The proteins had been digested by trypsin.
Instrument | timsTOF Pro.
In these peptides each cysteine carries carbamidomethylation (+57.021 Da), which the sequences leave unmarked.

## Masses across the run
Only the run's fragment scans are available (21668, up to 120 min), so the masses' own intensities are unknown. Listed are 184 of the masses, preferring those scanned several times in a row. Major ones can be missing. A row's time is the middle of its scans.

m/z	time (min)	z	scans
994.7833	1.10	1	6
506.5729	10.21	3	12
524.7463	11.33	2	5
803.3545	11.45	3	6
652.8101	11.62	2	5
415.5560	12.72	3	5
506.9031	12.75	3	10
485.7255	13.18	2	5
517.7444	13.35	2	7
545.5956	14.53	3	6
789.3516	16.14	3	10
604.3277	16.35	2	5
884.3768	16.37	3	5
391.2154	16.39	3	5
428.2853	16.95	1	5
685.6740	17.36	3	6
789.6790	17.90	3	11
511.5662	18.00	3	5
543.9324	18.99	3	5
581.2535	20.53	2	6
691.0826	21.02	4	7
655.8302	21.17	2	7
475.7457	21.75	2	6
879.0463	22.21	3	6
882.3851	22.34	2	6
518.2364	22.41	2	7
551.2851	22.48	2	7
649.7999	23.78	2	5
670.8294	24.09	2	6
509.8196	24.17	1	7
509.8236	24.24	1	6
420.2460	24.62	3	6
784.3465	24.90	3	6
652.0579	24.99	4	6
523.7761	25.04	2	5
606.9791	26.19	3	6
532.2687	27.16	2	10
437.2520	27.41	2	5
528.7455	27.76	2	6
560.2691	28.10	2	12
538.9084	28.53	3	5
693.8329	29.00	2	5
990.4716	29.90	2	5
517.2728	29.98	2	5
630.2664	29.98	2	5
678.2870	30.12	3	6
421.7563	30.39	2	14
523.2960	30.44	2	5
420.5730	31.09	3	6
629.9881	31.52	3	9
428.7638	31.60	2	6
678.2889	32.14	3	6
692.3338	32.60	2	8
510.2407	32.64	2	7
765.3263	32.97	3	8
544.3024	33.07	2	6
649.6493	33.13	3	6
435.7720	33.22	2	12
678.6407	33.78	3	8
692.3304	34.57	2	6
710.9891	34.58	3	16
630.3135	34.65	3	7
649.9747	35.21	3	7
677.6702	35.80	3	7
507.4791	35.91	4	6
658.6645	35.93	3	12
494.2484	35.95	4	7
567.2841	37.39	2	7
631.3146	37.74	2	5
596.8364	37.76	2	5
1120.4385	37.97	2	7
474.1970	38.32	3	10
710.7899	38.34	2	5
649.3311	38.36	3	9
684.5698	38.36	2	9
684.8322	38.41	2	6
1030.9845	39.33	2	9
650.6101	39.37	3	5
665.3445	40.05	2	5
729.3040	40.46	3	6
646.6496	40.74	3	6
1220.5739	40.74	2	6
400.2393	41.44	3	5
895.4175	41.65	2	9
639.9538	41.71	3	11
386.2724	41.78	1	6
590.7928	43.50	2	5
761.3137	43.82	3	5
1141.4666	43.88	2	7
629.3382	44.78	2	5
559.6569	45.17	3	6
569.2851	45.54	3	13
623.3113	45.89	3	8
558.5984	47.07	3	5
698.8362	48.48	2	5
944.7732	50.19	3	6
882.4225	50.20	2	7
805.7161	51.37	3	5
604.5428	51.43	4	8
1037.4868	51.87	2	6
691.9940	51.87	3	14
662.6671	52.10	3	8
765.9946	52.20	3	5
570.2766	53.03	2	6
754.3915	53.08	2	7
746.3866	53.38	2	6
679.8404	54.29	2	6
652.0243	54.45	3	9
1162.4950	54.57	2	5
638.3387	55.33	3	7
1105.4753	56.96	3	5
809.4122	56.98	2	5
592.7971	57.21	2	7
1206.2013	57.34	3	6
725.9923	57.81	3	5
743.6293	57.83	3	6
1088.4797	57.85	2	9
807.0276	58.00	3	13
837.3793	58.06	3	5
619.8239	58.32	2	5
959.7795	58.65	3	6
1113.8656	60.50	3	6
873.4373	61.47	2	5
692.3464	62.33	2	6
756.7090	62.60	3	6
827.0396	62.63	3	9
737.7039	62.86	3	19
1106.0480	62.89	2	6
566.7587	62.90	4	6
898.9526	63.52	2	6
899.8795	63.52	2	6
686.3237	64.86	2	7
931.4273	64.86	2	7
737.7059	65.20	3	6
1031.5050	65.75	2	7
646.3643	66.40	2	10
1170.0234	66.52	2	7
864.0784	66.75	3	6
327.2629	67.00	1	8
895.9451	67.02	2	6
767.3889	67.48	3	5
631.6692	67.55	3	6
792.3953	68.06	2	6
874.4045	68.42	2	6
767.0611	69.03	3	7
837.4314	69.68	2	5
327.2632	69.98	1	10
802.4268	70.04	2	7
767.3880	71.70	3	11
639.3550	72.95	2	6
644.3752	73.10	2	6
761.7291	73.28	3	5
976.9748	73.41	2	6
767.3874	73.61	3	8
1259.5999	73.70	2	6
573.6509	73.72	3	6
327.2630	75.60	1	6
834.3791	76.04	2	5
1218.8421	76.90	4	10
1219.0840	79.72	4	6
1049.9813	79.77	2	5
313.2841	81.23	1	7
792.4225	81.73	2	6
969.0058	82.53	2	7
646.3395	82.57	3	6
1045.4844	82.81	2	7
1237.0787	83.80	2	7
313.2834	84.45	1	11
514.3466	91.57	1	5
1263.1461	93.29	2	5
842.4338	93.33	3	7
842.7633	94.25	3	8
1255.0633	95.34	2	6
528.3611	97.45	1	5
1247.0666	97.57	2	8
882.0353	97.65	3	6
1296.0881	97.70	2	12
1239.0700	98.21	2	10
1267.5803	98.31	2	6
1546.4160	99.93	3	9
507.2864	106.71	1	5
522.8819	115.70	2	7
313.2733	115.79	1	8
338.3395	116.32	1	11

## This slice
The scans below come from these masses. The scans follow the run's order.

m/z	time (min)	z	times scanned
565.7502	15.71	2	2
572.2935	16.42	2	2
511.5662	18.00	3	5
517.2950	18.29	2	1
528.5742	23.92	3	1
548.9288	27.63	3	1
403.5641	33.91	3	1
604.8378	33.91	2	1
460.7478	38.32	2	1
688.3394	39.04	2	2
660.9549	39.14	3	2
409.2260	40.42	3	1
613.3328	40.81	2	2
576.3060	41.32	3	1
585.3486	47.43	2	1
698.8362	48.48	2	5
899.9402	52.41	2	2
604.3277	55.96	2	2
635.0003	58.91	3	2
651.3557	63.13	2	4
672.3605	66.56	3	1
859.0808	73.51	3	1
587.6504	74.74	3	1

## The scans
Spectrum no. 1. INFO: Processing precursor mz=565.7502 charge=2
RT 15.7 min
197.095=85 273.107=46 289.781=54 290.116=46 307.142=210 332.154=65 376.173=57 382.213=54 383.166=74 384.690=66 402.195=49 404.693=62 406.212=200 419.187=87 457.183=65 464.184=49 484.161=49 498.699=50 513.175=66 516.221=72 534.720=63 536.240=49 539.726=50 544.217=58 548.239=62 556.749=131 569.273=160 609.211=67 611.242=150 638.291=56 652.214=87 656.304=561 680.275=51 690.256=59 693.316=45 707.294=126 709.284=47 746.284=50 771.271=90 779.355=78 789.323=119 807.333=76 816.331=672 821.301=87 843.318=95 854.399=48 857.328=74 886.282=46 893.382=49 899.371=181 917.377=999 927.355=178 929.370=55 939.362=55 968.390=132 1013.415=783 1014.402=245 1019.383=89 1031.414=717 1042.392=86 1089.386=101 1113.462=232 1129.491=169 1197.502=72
Likeliest peptide: VNTCSYVCK (high, 99%)
Labelled peaks:
m/z 917.377: y(7)
m/z 1013.415: y(8)-H2O
m/z 1031.414: y(8)
m/z 816.331: y(6)
m/z 656.304: y(5)
m/z 1014.402: y(8)-NH3
m/z 307.142: y(2)
m/z 406.212: y(3)
m/z 899.371: y(7)-H2O
m/z 569.273: y(4)
m/z 556.749: prec-H2O++
m/z 707.294: b(6)-H2O
m/z 197.095: b(2)-NH3
m/z 807.333: b(7)-NH3
m/z 516.221: y(8)++
m/z 457.183: b(4)-H2O
m/z 544.217: b(5)-H2O
m/z 638.291: y(5)-H2O
m/z 290.116: y(2)-NH3

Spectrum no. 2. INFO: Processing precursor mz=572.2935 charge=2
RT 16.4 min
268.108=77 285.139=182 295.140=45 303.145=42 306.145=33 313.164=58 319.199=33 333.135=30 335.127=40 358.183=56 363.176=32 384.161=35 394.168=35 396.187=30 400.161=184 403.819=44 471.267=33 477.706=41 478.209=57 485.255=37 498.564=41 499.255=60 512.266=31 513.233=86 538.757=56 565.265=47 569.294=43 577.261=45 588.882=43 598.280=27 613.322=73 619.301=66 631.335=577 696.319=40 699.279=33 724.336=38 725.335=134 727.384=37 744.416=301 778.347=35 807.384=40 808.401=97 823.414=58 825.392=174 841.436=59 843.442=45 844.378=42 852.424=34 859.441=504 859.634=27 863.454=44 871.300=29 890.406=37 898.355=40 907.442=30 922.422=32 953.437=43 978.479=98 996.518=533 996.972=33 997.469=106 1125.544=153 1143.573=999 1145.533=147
Likeliest peptide: FHDIPNTTAK (high, 99%)
Labelled peaks:
m/z 1143.573: prec
m/z 631.335: y(6)
m/z 996.518: y(9)
m/z 859.441: y(8)
m/z 744.416: y(7)
m/z 400.161: b(3)
m/z 285.139: b(2)
m/z 825.392: b(7)
m/z 997.469: b(9)
m/z 613.322: y(6)-H2O
m/z 841.436: y(8)-H2O
m/z 807.384: b(7)-H2O
m/z 724.336: b(6)
m/z 727.384: y(7)-NH3
m/z 319.199: y(3)

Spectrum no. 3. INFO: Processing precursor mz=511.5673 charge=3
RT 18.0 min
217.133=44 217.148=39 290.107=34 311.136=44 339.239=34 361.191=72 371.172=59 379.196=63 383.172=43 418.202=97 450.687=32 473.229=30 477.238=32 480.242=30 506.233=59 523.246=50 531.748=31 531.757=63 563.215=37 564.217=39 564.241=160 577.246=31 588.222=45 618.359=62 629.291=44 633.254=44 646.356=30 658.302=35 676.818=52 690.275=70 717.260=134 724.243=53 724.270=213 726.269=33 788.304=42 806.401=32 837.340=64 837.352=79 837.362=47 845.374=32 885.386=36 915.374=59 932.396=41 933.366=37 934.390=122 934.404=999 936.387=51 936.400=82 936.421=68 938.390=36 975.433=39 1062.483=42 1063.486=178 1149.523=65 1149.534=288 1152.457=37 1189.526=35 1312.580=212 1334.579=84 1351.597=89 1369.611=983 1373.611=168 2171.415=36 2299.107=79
Likeliest peptide: not identified

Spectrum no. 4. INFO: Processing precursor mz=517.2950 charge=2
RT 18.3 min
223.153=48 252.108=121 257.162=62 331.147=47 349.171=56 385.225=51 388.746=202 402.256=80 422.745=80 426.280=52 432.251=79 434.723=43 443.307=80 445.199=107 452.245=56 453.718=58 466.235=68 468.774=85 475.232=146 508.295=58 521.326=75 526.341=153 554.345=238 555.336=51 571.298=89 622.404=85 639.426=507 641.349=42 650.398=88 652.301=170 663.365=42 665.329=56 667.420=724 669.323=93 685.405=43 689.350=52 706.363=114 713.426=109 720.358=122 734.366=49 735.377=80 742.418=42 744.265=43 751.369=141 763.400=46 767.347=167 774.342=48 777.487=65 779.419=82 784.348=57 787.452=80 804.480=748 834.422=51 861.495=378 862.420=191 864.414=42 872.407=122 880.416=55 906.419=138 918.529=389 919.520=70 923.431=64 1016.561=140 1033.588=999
Likeliest peptide: RVLGQLHGGP (high, 99%)
Labelled peaks:
m/z 1033.588: prec
m/z 804.480: b(7)
m/z 667.420: b(6)
m/z 639.426: a(6)
m/z 918.529: b(9)
m/z 861.495: b(8)
m/z 554.345: b(5)
m/z 526.341: a(5)
m/z 252.108: internal HGG
m/z 650.398: b(6)-NH3
m/z 422.745: b(8)-NH3++
m/z 787.452: b(7)-NH3
m/z 508.295: prec-H2O++
m/z 665.329: y(7)
m/z 426.280: b(4)

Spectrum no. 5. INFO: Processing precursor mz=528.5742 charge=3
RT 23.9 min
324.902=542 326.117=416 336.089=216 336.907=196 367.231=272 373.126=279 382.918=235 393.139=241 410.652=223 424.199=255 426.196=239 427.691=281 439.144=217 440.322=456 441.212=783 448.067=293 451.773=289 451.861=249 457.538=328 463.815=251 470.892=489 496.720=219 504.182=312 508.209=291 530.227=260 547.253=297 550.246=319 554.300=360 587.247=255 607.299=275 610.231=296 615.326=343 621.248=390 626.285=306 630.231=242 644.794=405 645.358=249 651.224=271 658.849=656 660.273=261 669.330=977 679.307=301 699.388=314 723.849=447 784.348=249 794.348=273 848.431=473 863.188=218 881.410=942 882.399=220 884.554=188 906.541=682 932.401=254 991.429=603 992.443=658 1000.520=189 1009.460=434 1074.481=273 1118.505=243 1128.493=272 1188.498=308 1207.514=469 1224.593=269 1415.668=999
Likeliest peptide: NVM[Oxidation]DVQPDDIHER (high, 99%)
Labelled peaks:
m/z 669.330: y(5)
m/z 881.410: y(7)
m/z 441.212: y(3)
m/z 992.443: y(8)-NH3
m/z 1009.460: y(8)
m/z 554.300: y(4)
m/z 457.538: y(11)+++
m/z 424.199: y(3)-NH3
m/z 784.348: y(6)
m/z 496.720: y(8)-NH3++

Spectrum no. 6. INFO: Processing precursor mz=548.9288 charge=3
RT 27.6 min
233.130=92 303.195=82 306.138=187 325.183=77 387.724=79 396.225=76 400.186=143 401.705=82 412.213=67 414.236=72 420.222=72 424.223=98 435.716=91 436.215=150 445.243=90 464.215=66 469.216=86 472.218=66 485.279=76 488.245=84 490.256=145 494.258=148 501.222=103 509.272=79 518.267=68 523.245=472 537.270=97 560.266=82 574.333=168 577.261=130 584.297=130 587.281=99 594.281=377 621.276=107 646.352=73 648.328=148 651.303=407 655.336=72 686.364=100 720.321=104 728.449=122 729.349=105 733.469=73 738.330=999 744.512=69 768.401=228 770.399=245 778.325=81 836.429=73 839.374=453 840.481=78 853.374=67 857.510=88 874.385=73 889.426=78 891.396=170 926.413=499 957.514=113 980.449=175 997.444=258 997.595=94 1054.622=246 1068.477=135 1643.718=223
Likeliest peptide: AYAASLAASTSGASSSSR (high, 99%)
Labelled peaks:
m/z 738.330: y(8)
m/z 926.413: y(10)
m/z 523.245: y(5)
m/z 839.374: y(9)
m/z 651.303: y(7)
m/z 594.281: y(6)
m/z 997.444: y(11)
m/z 306.138: b(3)
m/z 436.215: y(4)
m/z 648.328: b(7)
m/z 1068.477: y(12)
m/z 577.261: y(6)-NH3
m/z 720.321: y(8)-H2O
m/z 889.426: b(10)-H2O
m/z 464.215: b(5)

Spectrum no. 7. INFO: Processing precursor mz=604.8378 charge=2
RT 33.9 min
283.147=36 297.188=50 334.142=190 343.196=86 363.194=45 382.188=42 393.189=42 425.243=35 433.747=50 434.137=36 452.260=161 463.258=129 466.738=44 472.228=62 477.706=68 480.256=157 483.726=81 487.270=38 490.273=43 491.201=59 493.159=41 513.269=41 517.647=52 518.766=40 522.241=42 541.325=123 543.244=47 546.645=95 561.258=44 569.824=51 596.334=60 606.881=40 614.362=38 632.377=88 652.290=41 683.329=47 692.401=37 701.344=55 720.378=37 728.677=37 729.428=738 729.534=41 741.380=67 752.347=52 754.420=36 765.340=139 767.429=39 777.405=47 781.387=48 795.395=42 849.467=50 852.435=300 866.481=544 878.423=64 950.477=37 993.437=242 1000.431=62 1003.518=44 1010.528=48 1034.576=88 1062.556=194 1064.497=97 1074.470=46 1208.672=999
Likeliest peptide: AGTLHPFAGPIK (fairly high, 90%)
Labelled peaks:
m/z 1208.672: prec
m/z 729.428: y(7)
m/z 866.481: y(8)
m/z 852.435: b(9)
m/z 452.260: a(5)
m/z 480.256: b(5)
m/z 632.377: y(6)
m/z 343.196: b(4)
m/z 596.334: prec-NH3++
m/z 433.747: y(8)++
m/z 849.467: y(8)-NH3
m/z 777.405: b(8)-H2O
m/z 382.188: internal HPF

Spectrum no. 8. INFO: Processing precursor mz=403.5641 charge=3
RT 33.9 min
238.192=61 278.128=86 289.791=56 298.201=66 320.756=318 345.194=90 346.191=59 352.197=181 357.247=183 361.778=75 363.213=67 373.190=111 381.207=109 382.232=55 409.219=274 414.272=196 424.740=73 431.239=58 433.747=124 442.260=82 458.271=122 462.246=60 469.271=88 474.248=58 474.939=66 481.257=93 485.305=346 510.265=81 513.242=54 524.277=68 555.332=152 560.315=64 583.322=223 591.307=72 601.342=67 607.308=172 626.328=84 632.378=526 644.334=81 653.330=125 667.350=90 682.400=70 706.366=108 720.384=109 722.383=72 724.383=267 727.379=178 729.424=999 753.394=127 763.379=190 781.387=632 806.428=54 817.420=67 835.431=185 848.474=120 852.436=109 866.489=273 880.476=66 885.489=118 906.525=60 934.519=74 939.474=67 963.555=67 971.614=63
Same neutral mass as scan 7, at another charge and at about the same time. Shared peaks include that scan's b(9), y(6), y(7), y(8) and y(8)++.
Likeliest peptide: AGTLHPFAGPIK (high, 99%)
Labelled peaks:
m/z 729.424: y(7)
m/z 632.378: y(6)
m/z 485.305: y(5)
m/z 409.219: internal GTLH
m/z 866.489: y(8)
m/z 724.383: b(7)
m/z 583.322: internal PFAGPI
m/z 414.272: y(4)
m/z 357.247: y(3)
m/z 352.197: internal TLH
m/z 433.747: y(8)++
m/z 373.190: internal PFAG
m/z 852.436: b(9)
m/z 706.366: b(7)-H2O
m/z 560.315: y(11)-H2O++
m/z 462.246: b(5)-H2O

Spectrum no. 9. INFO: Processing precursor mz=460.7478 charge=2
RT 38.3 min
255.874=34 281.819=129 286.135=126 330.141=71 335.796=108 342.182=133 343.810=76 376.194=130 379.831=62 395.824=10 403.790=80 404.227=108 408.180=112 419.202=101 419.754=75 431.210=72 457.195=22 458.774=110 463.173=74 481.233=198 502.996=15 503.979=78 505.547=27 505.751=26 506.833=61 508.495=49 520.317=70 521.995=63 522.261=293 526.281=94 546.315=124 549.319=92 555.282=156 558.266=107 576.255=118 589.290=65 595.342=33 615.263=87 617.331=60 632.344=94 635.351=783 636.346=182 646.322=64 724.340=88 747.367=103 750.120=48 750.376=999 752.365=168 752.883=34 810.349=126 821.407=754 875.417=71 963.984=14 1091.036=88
Likeliest peptide: VADLFEAR (medium, 65%)
Labelled peaks:
m/z 750.376: y(6)
m/z 635.351: y(5)
m/z 821.407: y(7)
m/z 522.261: y(4)
m/z 286.135: b(3)
m/z 617.331: y(5)-H2O

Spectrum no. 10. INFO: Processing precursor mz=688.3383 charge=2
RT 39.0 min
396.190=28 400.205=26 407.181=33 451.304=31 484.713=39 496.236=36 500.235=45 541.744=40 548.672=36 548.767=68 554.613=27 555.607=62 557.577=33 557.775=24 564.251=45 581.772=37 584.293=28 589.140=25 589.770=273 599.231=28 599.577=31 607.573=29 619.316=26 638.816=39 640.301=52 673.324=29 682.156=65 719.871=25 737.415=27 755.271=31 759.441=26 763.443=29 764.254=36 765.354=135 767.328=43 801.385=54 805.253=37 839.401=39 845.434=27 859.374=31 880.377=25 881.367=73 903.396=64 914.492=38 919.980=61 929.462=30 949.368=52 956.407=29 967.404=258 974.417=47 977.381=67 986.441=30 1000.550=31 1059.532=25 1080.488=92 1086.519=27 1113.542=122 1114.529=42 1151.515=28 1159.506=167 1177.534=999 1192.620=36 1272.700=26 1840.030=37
Likeliest peptide: VVPISDM[Oxidation]IEGDGK (high, 99%)
Labelled peaks:
m/z 1177.534: y(11)
m/z 967.404: y(9)
m/z 765.354: y(7)
m/z 1113.542: y(11)-CH4SO
m/z 1080.488: y(10)
m/z 638.816: y(12)++
m/z 673.324: internal PISDM[Oxidation]I
m/z 880.377: y(8)

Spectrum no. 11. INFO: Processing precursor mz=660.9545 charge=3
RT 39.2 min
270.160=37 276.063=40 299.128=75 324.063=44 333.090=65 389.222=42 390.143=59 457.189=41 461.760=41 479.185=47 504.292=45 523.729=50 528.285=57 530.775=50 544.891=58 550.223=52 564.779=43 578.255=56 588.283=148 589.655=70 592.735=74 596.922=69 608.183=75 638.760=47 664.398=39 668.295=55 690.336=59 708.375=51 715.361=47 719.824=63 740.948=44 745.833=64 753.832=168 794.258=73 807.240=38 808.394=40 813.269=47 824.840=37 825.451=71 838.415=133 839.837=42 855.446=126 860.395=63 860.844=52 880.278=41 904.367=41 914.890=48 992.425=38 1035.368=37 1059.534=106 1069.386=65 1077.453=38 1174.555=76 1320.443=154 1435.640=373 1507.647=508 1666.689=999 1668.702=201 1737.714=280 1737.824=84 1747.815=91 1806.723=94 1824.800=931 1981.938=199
Likeliest peptide: GVSACATCDGFFYRNQK (high, 99%)
Labelled peaks:
m/z 1666.689: y(13)
m/z 1824.800: y(15)
m/z 1435.640: y(11)
m/z 1737.714: y(14)
m/z 753.832: y(12)++
m/z 838.415: y(6)-NH3
m/z 855.446: y(6)
m/z 1059.534: y(8)
m/z 1174.555: y(9)
m/z 390.143: internal SACA
m/z 528.285: y(4)-NH3
m/z 708.375: y(5)
m/z 389.222: y(3)
m/z 457.189: b(5)-H2O
m/z 904.367: y(15)-NH3++
m/z 276.063: internal CD
m/z 824.840: y(13)-H2O++

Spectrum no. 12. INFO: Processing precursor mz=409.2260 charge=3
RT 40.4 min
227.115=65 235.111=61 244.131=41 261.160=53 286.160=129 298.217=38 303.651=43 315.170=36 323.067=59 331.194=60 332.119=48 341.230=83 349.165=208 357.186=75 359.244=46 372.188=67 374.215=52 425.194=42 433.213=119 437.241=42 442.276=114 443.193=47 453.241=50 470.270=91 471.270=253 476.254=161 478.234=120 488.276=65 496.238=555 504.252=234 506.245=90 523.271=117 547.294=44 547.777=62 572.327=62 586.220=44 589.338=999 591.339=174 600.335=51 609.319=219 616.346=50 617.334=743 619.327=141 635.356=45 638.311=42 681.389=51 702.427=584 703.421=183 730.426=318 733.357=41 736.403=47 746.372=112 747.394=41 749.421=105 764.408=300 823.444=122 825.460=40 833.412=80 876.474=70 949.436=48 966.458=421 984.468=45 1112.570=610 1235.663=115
Likeliest peptide: LAREFIFSDK (high, 99%)
Labelled peaks:
m/z 617.334: b(5)
m/z 1112.570: y(9)
m/z 702.427: a(6)
m/z 496.238: y(4)
m/z 730.426: b(6)
m/z 504.252: internal AREF
m/z 609.319: y(5)
m/z 349.165: y(3)
m/z 478.234: y(4)-H2O
m/z 442.276: a(4)
m/z 470.270: b(4)
m/z 341.230: b(3)
m/z 357.186: internal ARE
m/z 547.777: y(9)-H2O++
m/z 453.241: b(4)-NH3
m/z 244.131: y(2)-H2O

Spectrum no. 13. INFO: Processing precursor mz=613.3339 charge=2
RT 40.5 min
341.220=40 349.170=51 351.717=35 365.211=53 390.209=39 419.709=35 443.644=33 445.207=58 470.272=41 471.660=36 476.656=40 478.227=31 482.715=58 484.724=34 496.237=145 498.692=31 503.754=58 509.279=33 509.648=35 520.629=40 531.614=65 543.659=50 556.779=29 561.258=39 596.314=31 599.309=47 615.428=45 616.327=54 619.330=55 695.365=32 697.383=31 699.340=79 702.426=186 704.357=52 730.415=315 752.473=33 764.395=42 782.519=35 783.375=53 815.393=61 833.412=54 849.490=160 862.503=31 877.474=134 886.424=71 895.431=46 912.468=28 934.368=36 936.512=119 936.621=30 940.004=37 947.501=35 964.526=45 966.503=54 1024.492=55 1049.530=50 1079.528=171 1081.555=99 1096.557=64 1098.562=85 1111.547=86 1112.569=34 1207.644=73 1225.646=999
Same neutral mass as scan 12, in a different charge state and at about the same time. Recurring here: scan 12's b(4), b(6), y(3), y(4) and y(9).
Likeliest peptide: LAREFIFSDK (high, 99%)
Labelled peaks:
m/z 1225.646: prec
m/z 730.415: b(6)
m/z 702.426: a(6)
m/z 496.237: y(4)
m/z 1024.492: y(8)-NH3
m/z 349.170: y(3)
m/z 964.526: b(8)
m/z 470.272: b(4)
m/z 947.501: b(8)-NH3
m/z 1112.569: y(9)
m/z 478.227: y(4)-H2O

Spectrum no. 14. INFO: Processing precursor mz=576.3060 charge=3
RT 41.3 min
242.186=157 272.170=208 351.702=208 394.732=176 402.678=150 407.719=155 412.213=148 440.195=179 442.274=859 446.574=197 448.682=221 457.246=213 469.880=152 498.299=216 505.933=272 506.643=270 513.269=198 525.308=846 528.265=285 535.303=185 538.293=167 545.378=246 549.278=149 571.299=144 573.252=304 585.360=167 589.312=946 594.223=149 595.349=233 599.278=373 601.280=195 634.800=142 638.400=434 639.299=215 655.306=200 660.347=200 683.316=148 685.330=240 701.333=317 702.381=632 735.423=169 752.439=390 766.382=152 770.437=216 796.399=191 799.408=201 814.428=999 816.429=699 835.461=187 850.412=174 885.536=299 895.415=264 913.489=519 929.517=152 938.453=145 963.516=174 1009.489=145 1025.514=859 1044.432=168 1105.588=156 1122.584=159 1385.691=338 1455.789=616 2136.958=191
Likeliest peptide: LKEELNSPNIM[Oxidation]AVPR (high, 99%)
Labelled peaks:
m/z 814.428: b(7)
m/z 589.312: y(5)
m/z 442.274: y(4)
m/z 1025.514: b(9)
m/z 816.429: y(7)
m/z 913.489: y(8)
m/z 638.400: y(6)-CH4SO
m/z 752.439: y(7)-CH4SO
m/z 595.349: b(5)-H2O
m/z 457.246: y(8)++
m/z 272.170: y(2)
m/z 351.702: y(6)++
m/z 799.408: y(7)-NH3
m/z 513.269: b(9)++
m/z 242.186: b(2)
m/z 407.719: b(7)++
m/z 549.278: y(10)-NH3++

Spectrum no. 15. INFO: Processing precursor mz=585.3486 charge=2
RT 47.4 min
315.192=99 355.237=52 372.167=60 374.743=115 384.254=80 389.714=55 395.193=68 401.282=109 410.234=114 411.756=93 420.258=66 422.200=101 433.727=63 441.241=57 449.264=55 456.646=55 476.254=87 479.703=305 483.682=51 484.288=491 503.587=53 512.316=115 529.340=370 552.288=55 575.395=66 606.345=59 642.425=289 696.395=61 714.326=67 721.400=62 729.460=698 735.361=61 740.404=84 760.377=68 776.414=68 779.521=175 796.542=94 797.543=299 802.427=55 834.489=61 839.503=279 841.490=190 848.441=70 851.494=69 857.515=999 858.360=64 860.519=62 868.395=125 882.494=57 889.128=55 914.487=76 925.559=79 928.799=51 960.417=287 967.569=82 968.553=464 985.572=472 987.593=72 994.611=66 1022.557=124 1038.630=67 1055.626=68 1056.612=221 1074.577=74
Likeliest peptide: LAQQSLQLLR (high, 99%)
Labelled peaks:
m/z 857.515: y(7)
m/z 729.460: y(6)
m/z 484.288: y(8)-H2O++
m/z 985.572: y(8)
m/z 968.553: y(8)-NH3
m/z 529.340: y(4)
m/z 642.425: y(5)
m/z 839.503: y(7)-H2O
m/z 1056.612: y(9)
m/z 512.316: y(4)-NH3
m/z 401.282: y(3)
m/z 967.569: y(8)-H2O
m/z 384.254: y(3)-NH3
m/z 420.258: y(7)-H2O++
m/z 441.241: b(4)
m/z 882.494: b(8)

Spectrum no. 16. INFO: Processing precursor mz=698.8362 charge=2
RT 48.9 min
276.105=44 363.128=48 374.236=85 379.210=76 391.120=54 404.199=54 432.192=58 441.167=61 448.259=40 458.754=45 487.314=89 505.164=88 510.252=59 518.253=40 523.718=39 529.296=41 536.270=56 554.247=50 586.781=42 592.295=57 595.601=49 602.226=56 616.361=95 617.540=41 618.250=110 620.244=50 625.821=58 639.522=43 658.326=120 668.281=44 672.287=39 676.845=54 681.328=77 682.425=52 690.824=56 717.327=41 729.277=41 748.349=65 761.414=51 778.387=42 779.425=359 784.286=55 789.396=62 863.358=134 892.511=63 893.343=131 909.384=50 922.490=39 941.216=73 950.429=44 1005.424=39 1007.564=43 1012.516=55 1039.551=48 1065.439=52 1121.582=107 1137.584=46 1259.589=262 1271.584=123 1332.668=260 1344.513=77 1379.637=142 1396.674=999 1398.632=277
Likeliest peptide: M[Oxidation]QDNIYEIGGIK (fairly high, 90%)
Labelled peaks:
m/z 1396.674: prec
m/z 779.425: y(7)
m/z 893.343: b(7)-NH3
m/z 618.250: b(5)
m/z 1121.582: y(10)
m/z 616.361: y(6)
m/z 487.314: y(5)
m/z 505.164: b(4)
m/z 374.236: y(4)
m/z 892.511: y(8)
m/z 441.167: b(4)-CH4SO
m/z 391.120: b(3)
m/z 761.414: y(7)-H2O
m/z 363.128: a(3)
m/z 276.105: b(2)
m/z 1005.424: b(8)-H2O

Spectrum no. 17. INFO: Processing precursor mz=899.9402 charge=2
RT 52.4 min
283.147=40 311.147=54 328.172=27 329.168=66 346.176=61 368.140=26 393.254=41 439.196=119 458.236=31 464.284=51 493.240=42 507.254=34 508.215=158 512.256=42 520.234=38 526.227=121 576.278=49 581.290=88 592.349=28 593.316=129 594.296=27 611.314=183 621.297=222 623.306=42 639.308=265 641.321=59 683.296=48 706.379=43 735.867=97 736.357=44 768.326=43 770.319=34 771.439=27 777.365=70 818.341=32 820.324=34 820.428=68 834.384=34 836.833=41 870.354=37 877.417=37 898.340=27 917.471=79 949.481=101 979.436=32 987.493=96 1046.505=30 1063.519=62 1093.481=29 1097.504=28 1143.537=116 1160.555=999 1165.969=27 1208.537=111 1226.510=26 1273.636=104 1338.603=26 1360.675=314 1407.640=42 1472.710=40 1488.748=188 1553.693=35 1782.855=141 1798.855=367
Likeliest peptide: YFQSLPNENNQAFVK (high, 99%)
Labelled peaks:
m/z 1160.555: y(10)
m/z 1798.855: prec
m/z 1360.675: y(12)
m/z 639.308: b(5)
m/z 621.297: b(5)-H2O
m/z 1488.748: y(13)
m/z 611.314: a(5)
m/z 508.215: b(4)-H2O
m/z 526.227: b(4)
m/z 439.196: b(3)
m/z 1143.537: y(10)-NH3
m/z 1273.636: y(11)
m/z 949.481: y(8)
m/z 735.867: y(13)-H2O++
m/z 820.428: y(7)
m/z 1063.519: y(9)
m/z 464.284: y(4)
m/z 736.357: b(6)
m/z 706.379: y(6)
m/z 393.254: y(3)
m/z 283.147: a(2)
m/z 1553.693: b(13)
m/z 979.436: b(8)
m/z 1046.505: y(9)-NH3
m/z 1093.481: b(9)
m/z 592.349: y(5)

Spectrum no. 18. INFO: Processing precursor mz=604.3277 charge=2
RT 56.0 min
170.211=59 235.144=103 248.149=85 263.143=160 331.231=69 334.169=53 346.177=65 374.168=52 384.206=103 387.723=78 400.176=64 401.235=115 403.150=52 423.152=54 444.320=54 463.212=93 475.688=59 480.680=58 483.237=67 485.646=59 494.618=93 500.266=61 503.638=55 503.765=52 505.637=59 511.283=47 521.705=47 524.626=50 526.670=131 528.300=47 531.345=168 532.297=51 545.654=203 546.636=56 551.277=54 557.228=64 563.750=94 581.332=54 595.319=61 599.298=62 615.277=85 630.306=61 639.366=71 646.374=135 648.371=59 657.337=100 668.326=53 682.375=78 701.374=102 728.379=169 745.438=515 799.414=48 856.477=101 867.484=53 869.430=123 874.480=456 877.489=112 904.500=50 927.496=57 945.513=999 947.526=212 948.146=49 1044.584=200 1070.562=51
Likeliest peptide: YVAEVDSLLAK (high, 99%)
Labelled peaks:
m/z 945.513: y(9)
m/z 745.438: y(7)
m/z 874.480: y(8)
m/z 1044.584: y(10)
m/z 531.345: y(5)
m/z 646.374: y(6)
m/z 235.144: a(2)
m/z 856.477: y(8)-H2O
m/z 463.212: b(4)
m/z 331.231: y(3)
m/z 595.319: prec-H2O++
m/z 927.496: y(9)-H2O
m/z 444.320: y(4)
m/z 334.169: b(3)

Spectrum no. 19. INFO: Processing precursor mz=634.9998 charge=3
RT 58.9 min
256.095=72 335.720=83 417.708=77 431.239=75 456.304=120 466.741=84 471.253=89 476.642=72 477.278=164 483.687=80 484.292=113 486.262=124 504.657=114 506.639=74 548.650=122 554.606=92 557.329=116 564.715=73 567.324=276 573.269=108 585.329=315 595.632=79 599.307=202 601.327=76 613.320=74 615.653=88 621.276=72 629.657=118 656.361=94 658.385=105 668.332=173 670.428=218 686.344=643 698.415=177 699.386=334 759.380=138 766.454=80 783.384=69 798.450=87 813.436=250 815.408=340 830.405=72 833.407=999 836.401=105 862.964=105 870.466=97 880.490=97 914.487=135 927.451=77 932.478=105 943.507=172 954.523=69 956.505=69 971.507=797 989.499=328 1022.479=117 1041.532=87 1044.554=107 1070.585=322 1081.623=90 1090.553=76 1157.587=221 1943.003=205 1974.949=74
Likeliest peptide: KQQHHLAQVITEEWR (low, 60%)
Labelled peaks:
m/z 833.407: y(6)
m/z 971.507: b(8)
m/z 815.408: y(6)-H2O
m/z 1070.585: b(9)
m/z 486.262: b(8)++
m/z 932.478: y(7)
m/z 466.741: y(7)++

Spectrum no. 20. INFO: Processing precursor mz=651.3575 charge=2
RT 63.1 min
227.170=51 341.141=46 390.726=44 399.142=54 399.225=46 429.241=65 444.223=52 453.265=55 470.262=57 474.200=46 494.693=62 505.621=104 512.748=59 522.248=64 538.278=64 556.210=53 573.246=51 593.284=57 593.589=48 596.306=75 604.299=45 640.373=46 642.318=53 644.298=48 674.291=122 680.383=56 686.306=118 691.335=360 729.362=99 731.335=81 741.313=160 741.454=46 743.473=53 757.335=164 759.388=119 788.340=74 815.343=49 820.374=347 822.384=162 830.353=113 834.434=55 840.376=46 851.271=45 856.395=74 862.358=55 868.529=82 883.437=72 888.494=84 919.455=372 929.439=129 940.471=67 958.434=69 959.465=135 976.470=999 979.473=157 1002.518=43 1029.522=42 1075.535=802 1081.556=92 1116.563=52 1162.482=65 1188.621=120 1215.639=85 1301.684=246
Likeliest peptide: LLVGVEWDATAK (high, 99%)
Labelled peaks:
m/z 976.470: y(9)
m/z 1075.535: y(10)
m/z 919.455: y(8)
m/z 691.335: y(6)
m/z 820.374: y(7)
m/z 959.465: y(9)-NH3
m/z 1188.621: y(11)
m/z 538.278: y(10)++
m/z 474.200: internal WDAT

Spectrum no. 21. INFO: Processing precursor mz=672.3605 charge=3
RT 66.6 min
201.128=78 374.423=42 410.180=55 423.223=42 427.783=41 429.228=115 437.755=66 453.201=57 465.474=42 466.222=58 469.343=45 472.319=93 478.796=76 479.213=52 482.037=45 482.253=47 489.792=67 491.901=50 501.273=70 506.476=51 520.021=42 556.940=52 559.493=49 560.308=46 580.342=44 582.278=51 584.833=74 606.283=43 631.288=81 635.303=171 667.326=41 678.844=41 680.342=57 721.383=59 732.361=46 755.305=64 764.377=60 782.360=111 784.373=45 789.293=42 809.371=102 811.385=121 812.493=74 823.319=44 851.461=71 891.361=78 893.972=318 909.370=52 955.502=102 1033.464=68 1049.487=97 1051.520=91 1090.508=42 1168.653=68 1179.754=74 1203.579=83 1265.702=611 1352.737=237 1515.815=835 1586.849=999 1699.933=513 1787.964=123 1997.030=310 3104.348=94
Likeliest peptide: DLSLAYSPGVAEPVREIAK (fairly high, 90%)
Labelled peaks:
m/z 1586.849: y(15)
m/z 1515.815: y(14)
m/z 1265.702: y(12)
m/z 1699.933: y(16)
m/z 893.972: y(17)++
m/z 1352.737: y(13)
m/z 429.228: b(4)
m/z 1203.579: b(12)
m/z 584.833: y(11)++
m/z 812.493: y(7)
m/z 1168.653: y(11)
m/z 482.253: b(5)-H2O
m/z 732.361: b(7)-H2O

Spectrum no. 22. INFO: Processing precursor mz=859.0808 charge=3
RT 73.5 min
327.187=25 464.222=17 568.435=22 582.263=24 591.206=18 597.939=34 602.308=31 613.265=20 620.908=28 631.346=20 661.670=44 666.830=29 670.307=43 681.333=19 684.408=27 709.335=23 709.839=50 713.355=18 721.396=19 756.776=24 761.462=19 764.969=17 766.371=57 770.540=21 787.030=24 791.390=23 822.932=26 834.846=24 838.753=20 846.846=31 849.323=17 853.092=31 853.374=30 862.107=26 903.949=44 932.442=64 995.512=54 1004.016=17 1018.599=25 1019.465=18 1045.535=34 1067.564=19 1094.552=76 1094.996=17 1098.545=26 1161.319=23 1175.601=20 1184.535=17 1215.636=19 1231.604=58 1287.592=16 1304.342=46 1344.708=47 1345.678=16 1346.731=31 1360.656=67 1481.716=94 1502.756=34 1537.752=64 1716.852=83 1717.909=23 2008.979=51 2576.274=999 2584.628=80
Likeliest peptide: [Gln->pyro-Glu]-QRGQETQALVHEGIIYVTGSYSR (fairly high, 90%)
Labelled peaks:
m/z 1481.716: y(13)
m/z 1094.552: b(10)
m/z 1360.656: b(12)
m/z 932.442: y(8)
m/z 1231.604: b(11)
m/z 995.512: b(18)-NH3++
m/z 903.949: b(16)++
m/z 670.307: y(6)
m/z 1045.535: y(9)
m/z 853.092: prec-H2O+++
m/z 582.263: b(5)
m/z 709.335: b(13)++
m/z 1215.636: y(11)
m/z 1004.016: b(18)++

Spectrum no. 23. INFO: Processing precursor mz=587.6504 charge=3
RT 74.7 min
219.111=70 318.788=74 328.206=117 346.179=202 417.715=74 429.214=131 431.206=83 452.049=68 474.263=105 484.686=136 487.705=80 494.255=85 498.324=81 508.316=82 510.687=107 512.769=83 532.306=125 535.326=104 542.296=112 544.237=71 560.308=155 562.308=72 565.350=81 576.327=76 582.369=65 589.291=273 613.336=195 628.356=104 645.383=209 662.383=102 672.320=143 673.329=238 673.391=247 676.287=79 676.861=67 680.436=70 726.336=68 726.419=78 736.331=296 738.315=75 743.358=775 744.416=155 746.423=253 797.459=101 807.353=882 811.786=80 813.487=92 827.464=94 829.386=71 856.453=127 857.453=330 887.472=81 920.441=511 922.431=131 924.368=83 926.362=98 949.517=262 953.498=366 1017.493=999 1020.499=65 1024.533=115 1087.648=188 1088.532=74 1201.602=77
Likeliest peptide: M[Oxidation]VVTLIAPIAM[Oxidation]DEGLR (high, 99%)
Labelled peaks:
m/z 1017.493: y(9)
m/z 807.353: y(7)
m/z 743.358: y(7)-CH4SO
m/z 920.441: y(8)
m/z 953.498: y(9)-CH4SO
m/z 736.331: y(6)
m/z 589.291: y(5)
m/z 673.391: b(6)
m/z 346.179: b(3)
m/z 744.416: b(7)
m/z 560.308: b(5)
m/z 429.214: b(4)-H2O
m/z 1024.533: y(10)-CH4SO
m/z 542.296: b(5)-H2O
m/z 474.263: y(4)
m/z 726.419: b(7)-H2O
m/z 1201.602: y(11)
m/z 1088.532: y(10)
m/z 544.237: internal PIAM[Oxidation]D
m/z 219.111: a(2)

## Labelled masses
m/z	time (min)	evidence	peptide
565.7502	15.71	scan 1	VNTCSYVCK
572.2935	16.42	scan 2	FHDIPNTTAK
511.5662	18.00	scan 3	unknown
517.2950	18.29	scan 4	RVLGQLHGGP
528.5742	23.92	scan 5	NVM[Oxidation]DVQPDDIHER
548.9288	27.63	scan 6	AYAASLAASTSGASSSSR
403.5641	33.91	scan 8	AGTLHPFAGPIK
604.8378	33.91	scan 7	AGTLHPFAGPIK
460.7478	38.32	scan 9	VADLFEAR (uncertain)
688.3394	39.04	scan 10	VVPISDM[Oxidation]IEGDGK
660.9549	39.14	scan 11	GVSACATCDGFFYRNQK
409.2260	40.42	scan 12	LAREFIFSDK
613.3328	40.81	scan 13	LAREFIFSDK
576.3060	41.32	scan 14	LKEELNSPNIM[Oxidation]AVPR
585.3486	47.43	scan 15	LAQQSLQLLR
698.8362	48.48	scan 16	M[Oxidation]QDNIYEIGGIK
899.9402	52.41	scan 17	YFQSLPNENNQAFVK
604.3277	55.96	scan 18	YVAEVDSLLAK
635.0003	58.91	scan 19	KQQHHLAQVITEEWR (uncertain)
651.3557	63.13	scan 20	LLVGVEWDATAK
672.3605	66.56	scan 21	DLSLAYSPGVAEPVREIAK
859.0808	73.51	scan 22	[Gln->pyro-Glu]-QRGQETQALVHEGIIYVTGSYSR
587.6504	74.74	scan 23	M[Oxidation]VVTLIAPIAM[Oxidation]DEGLR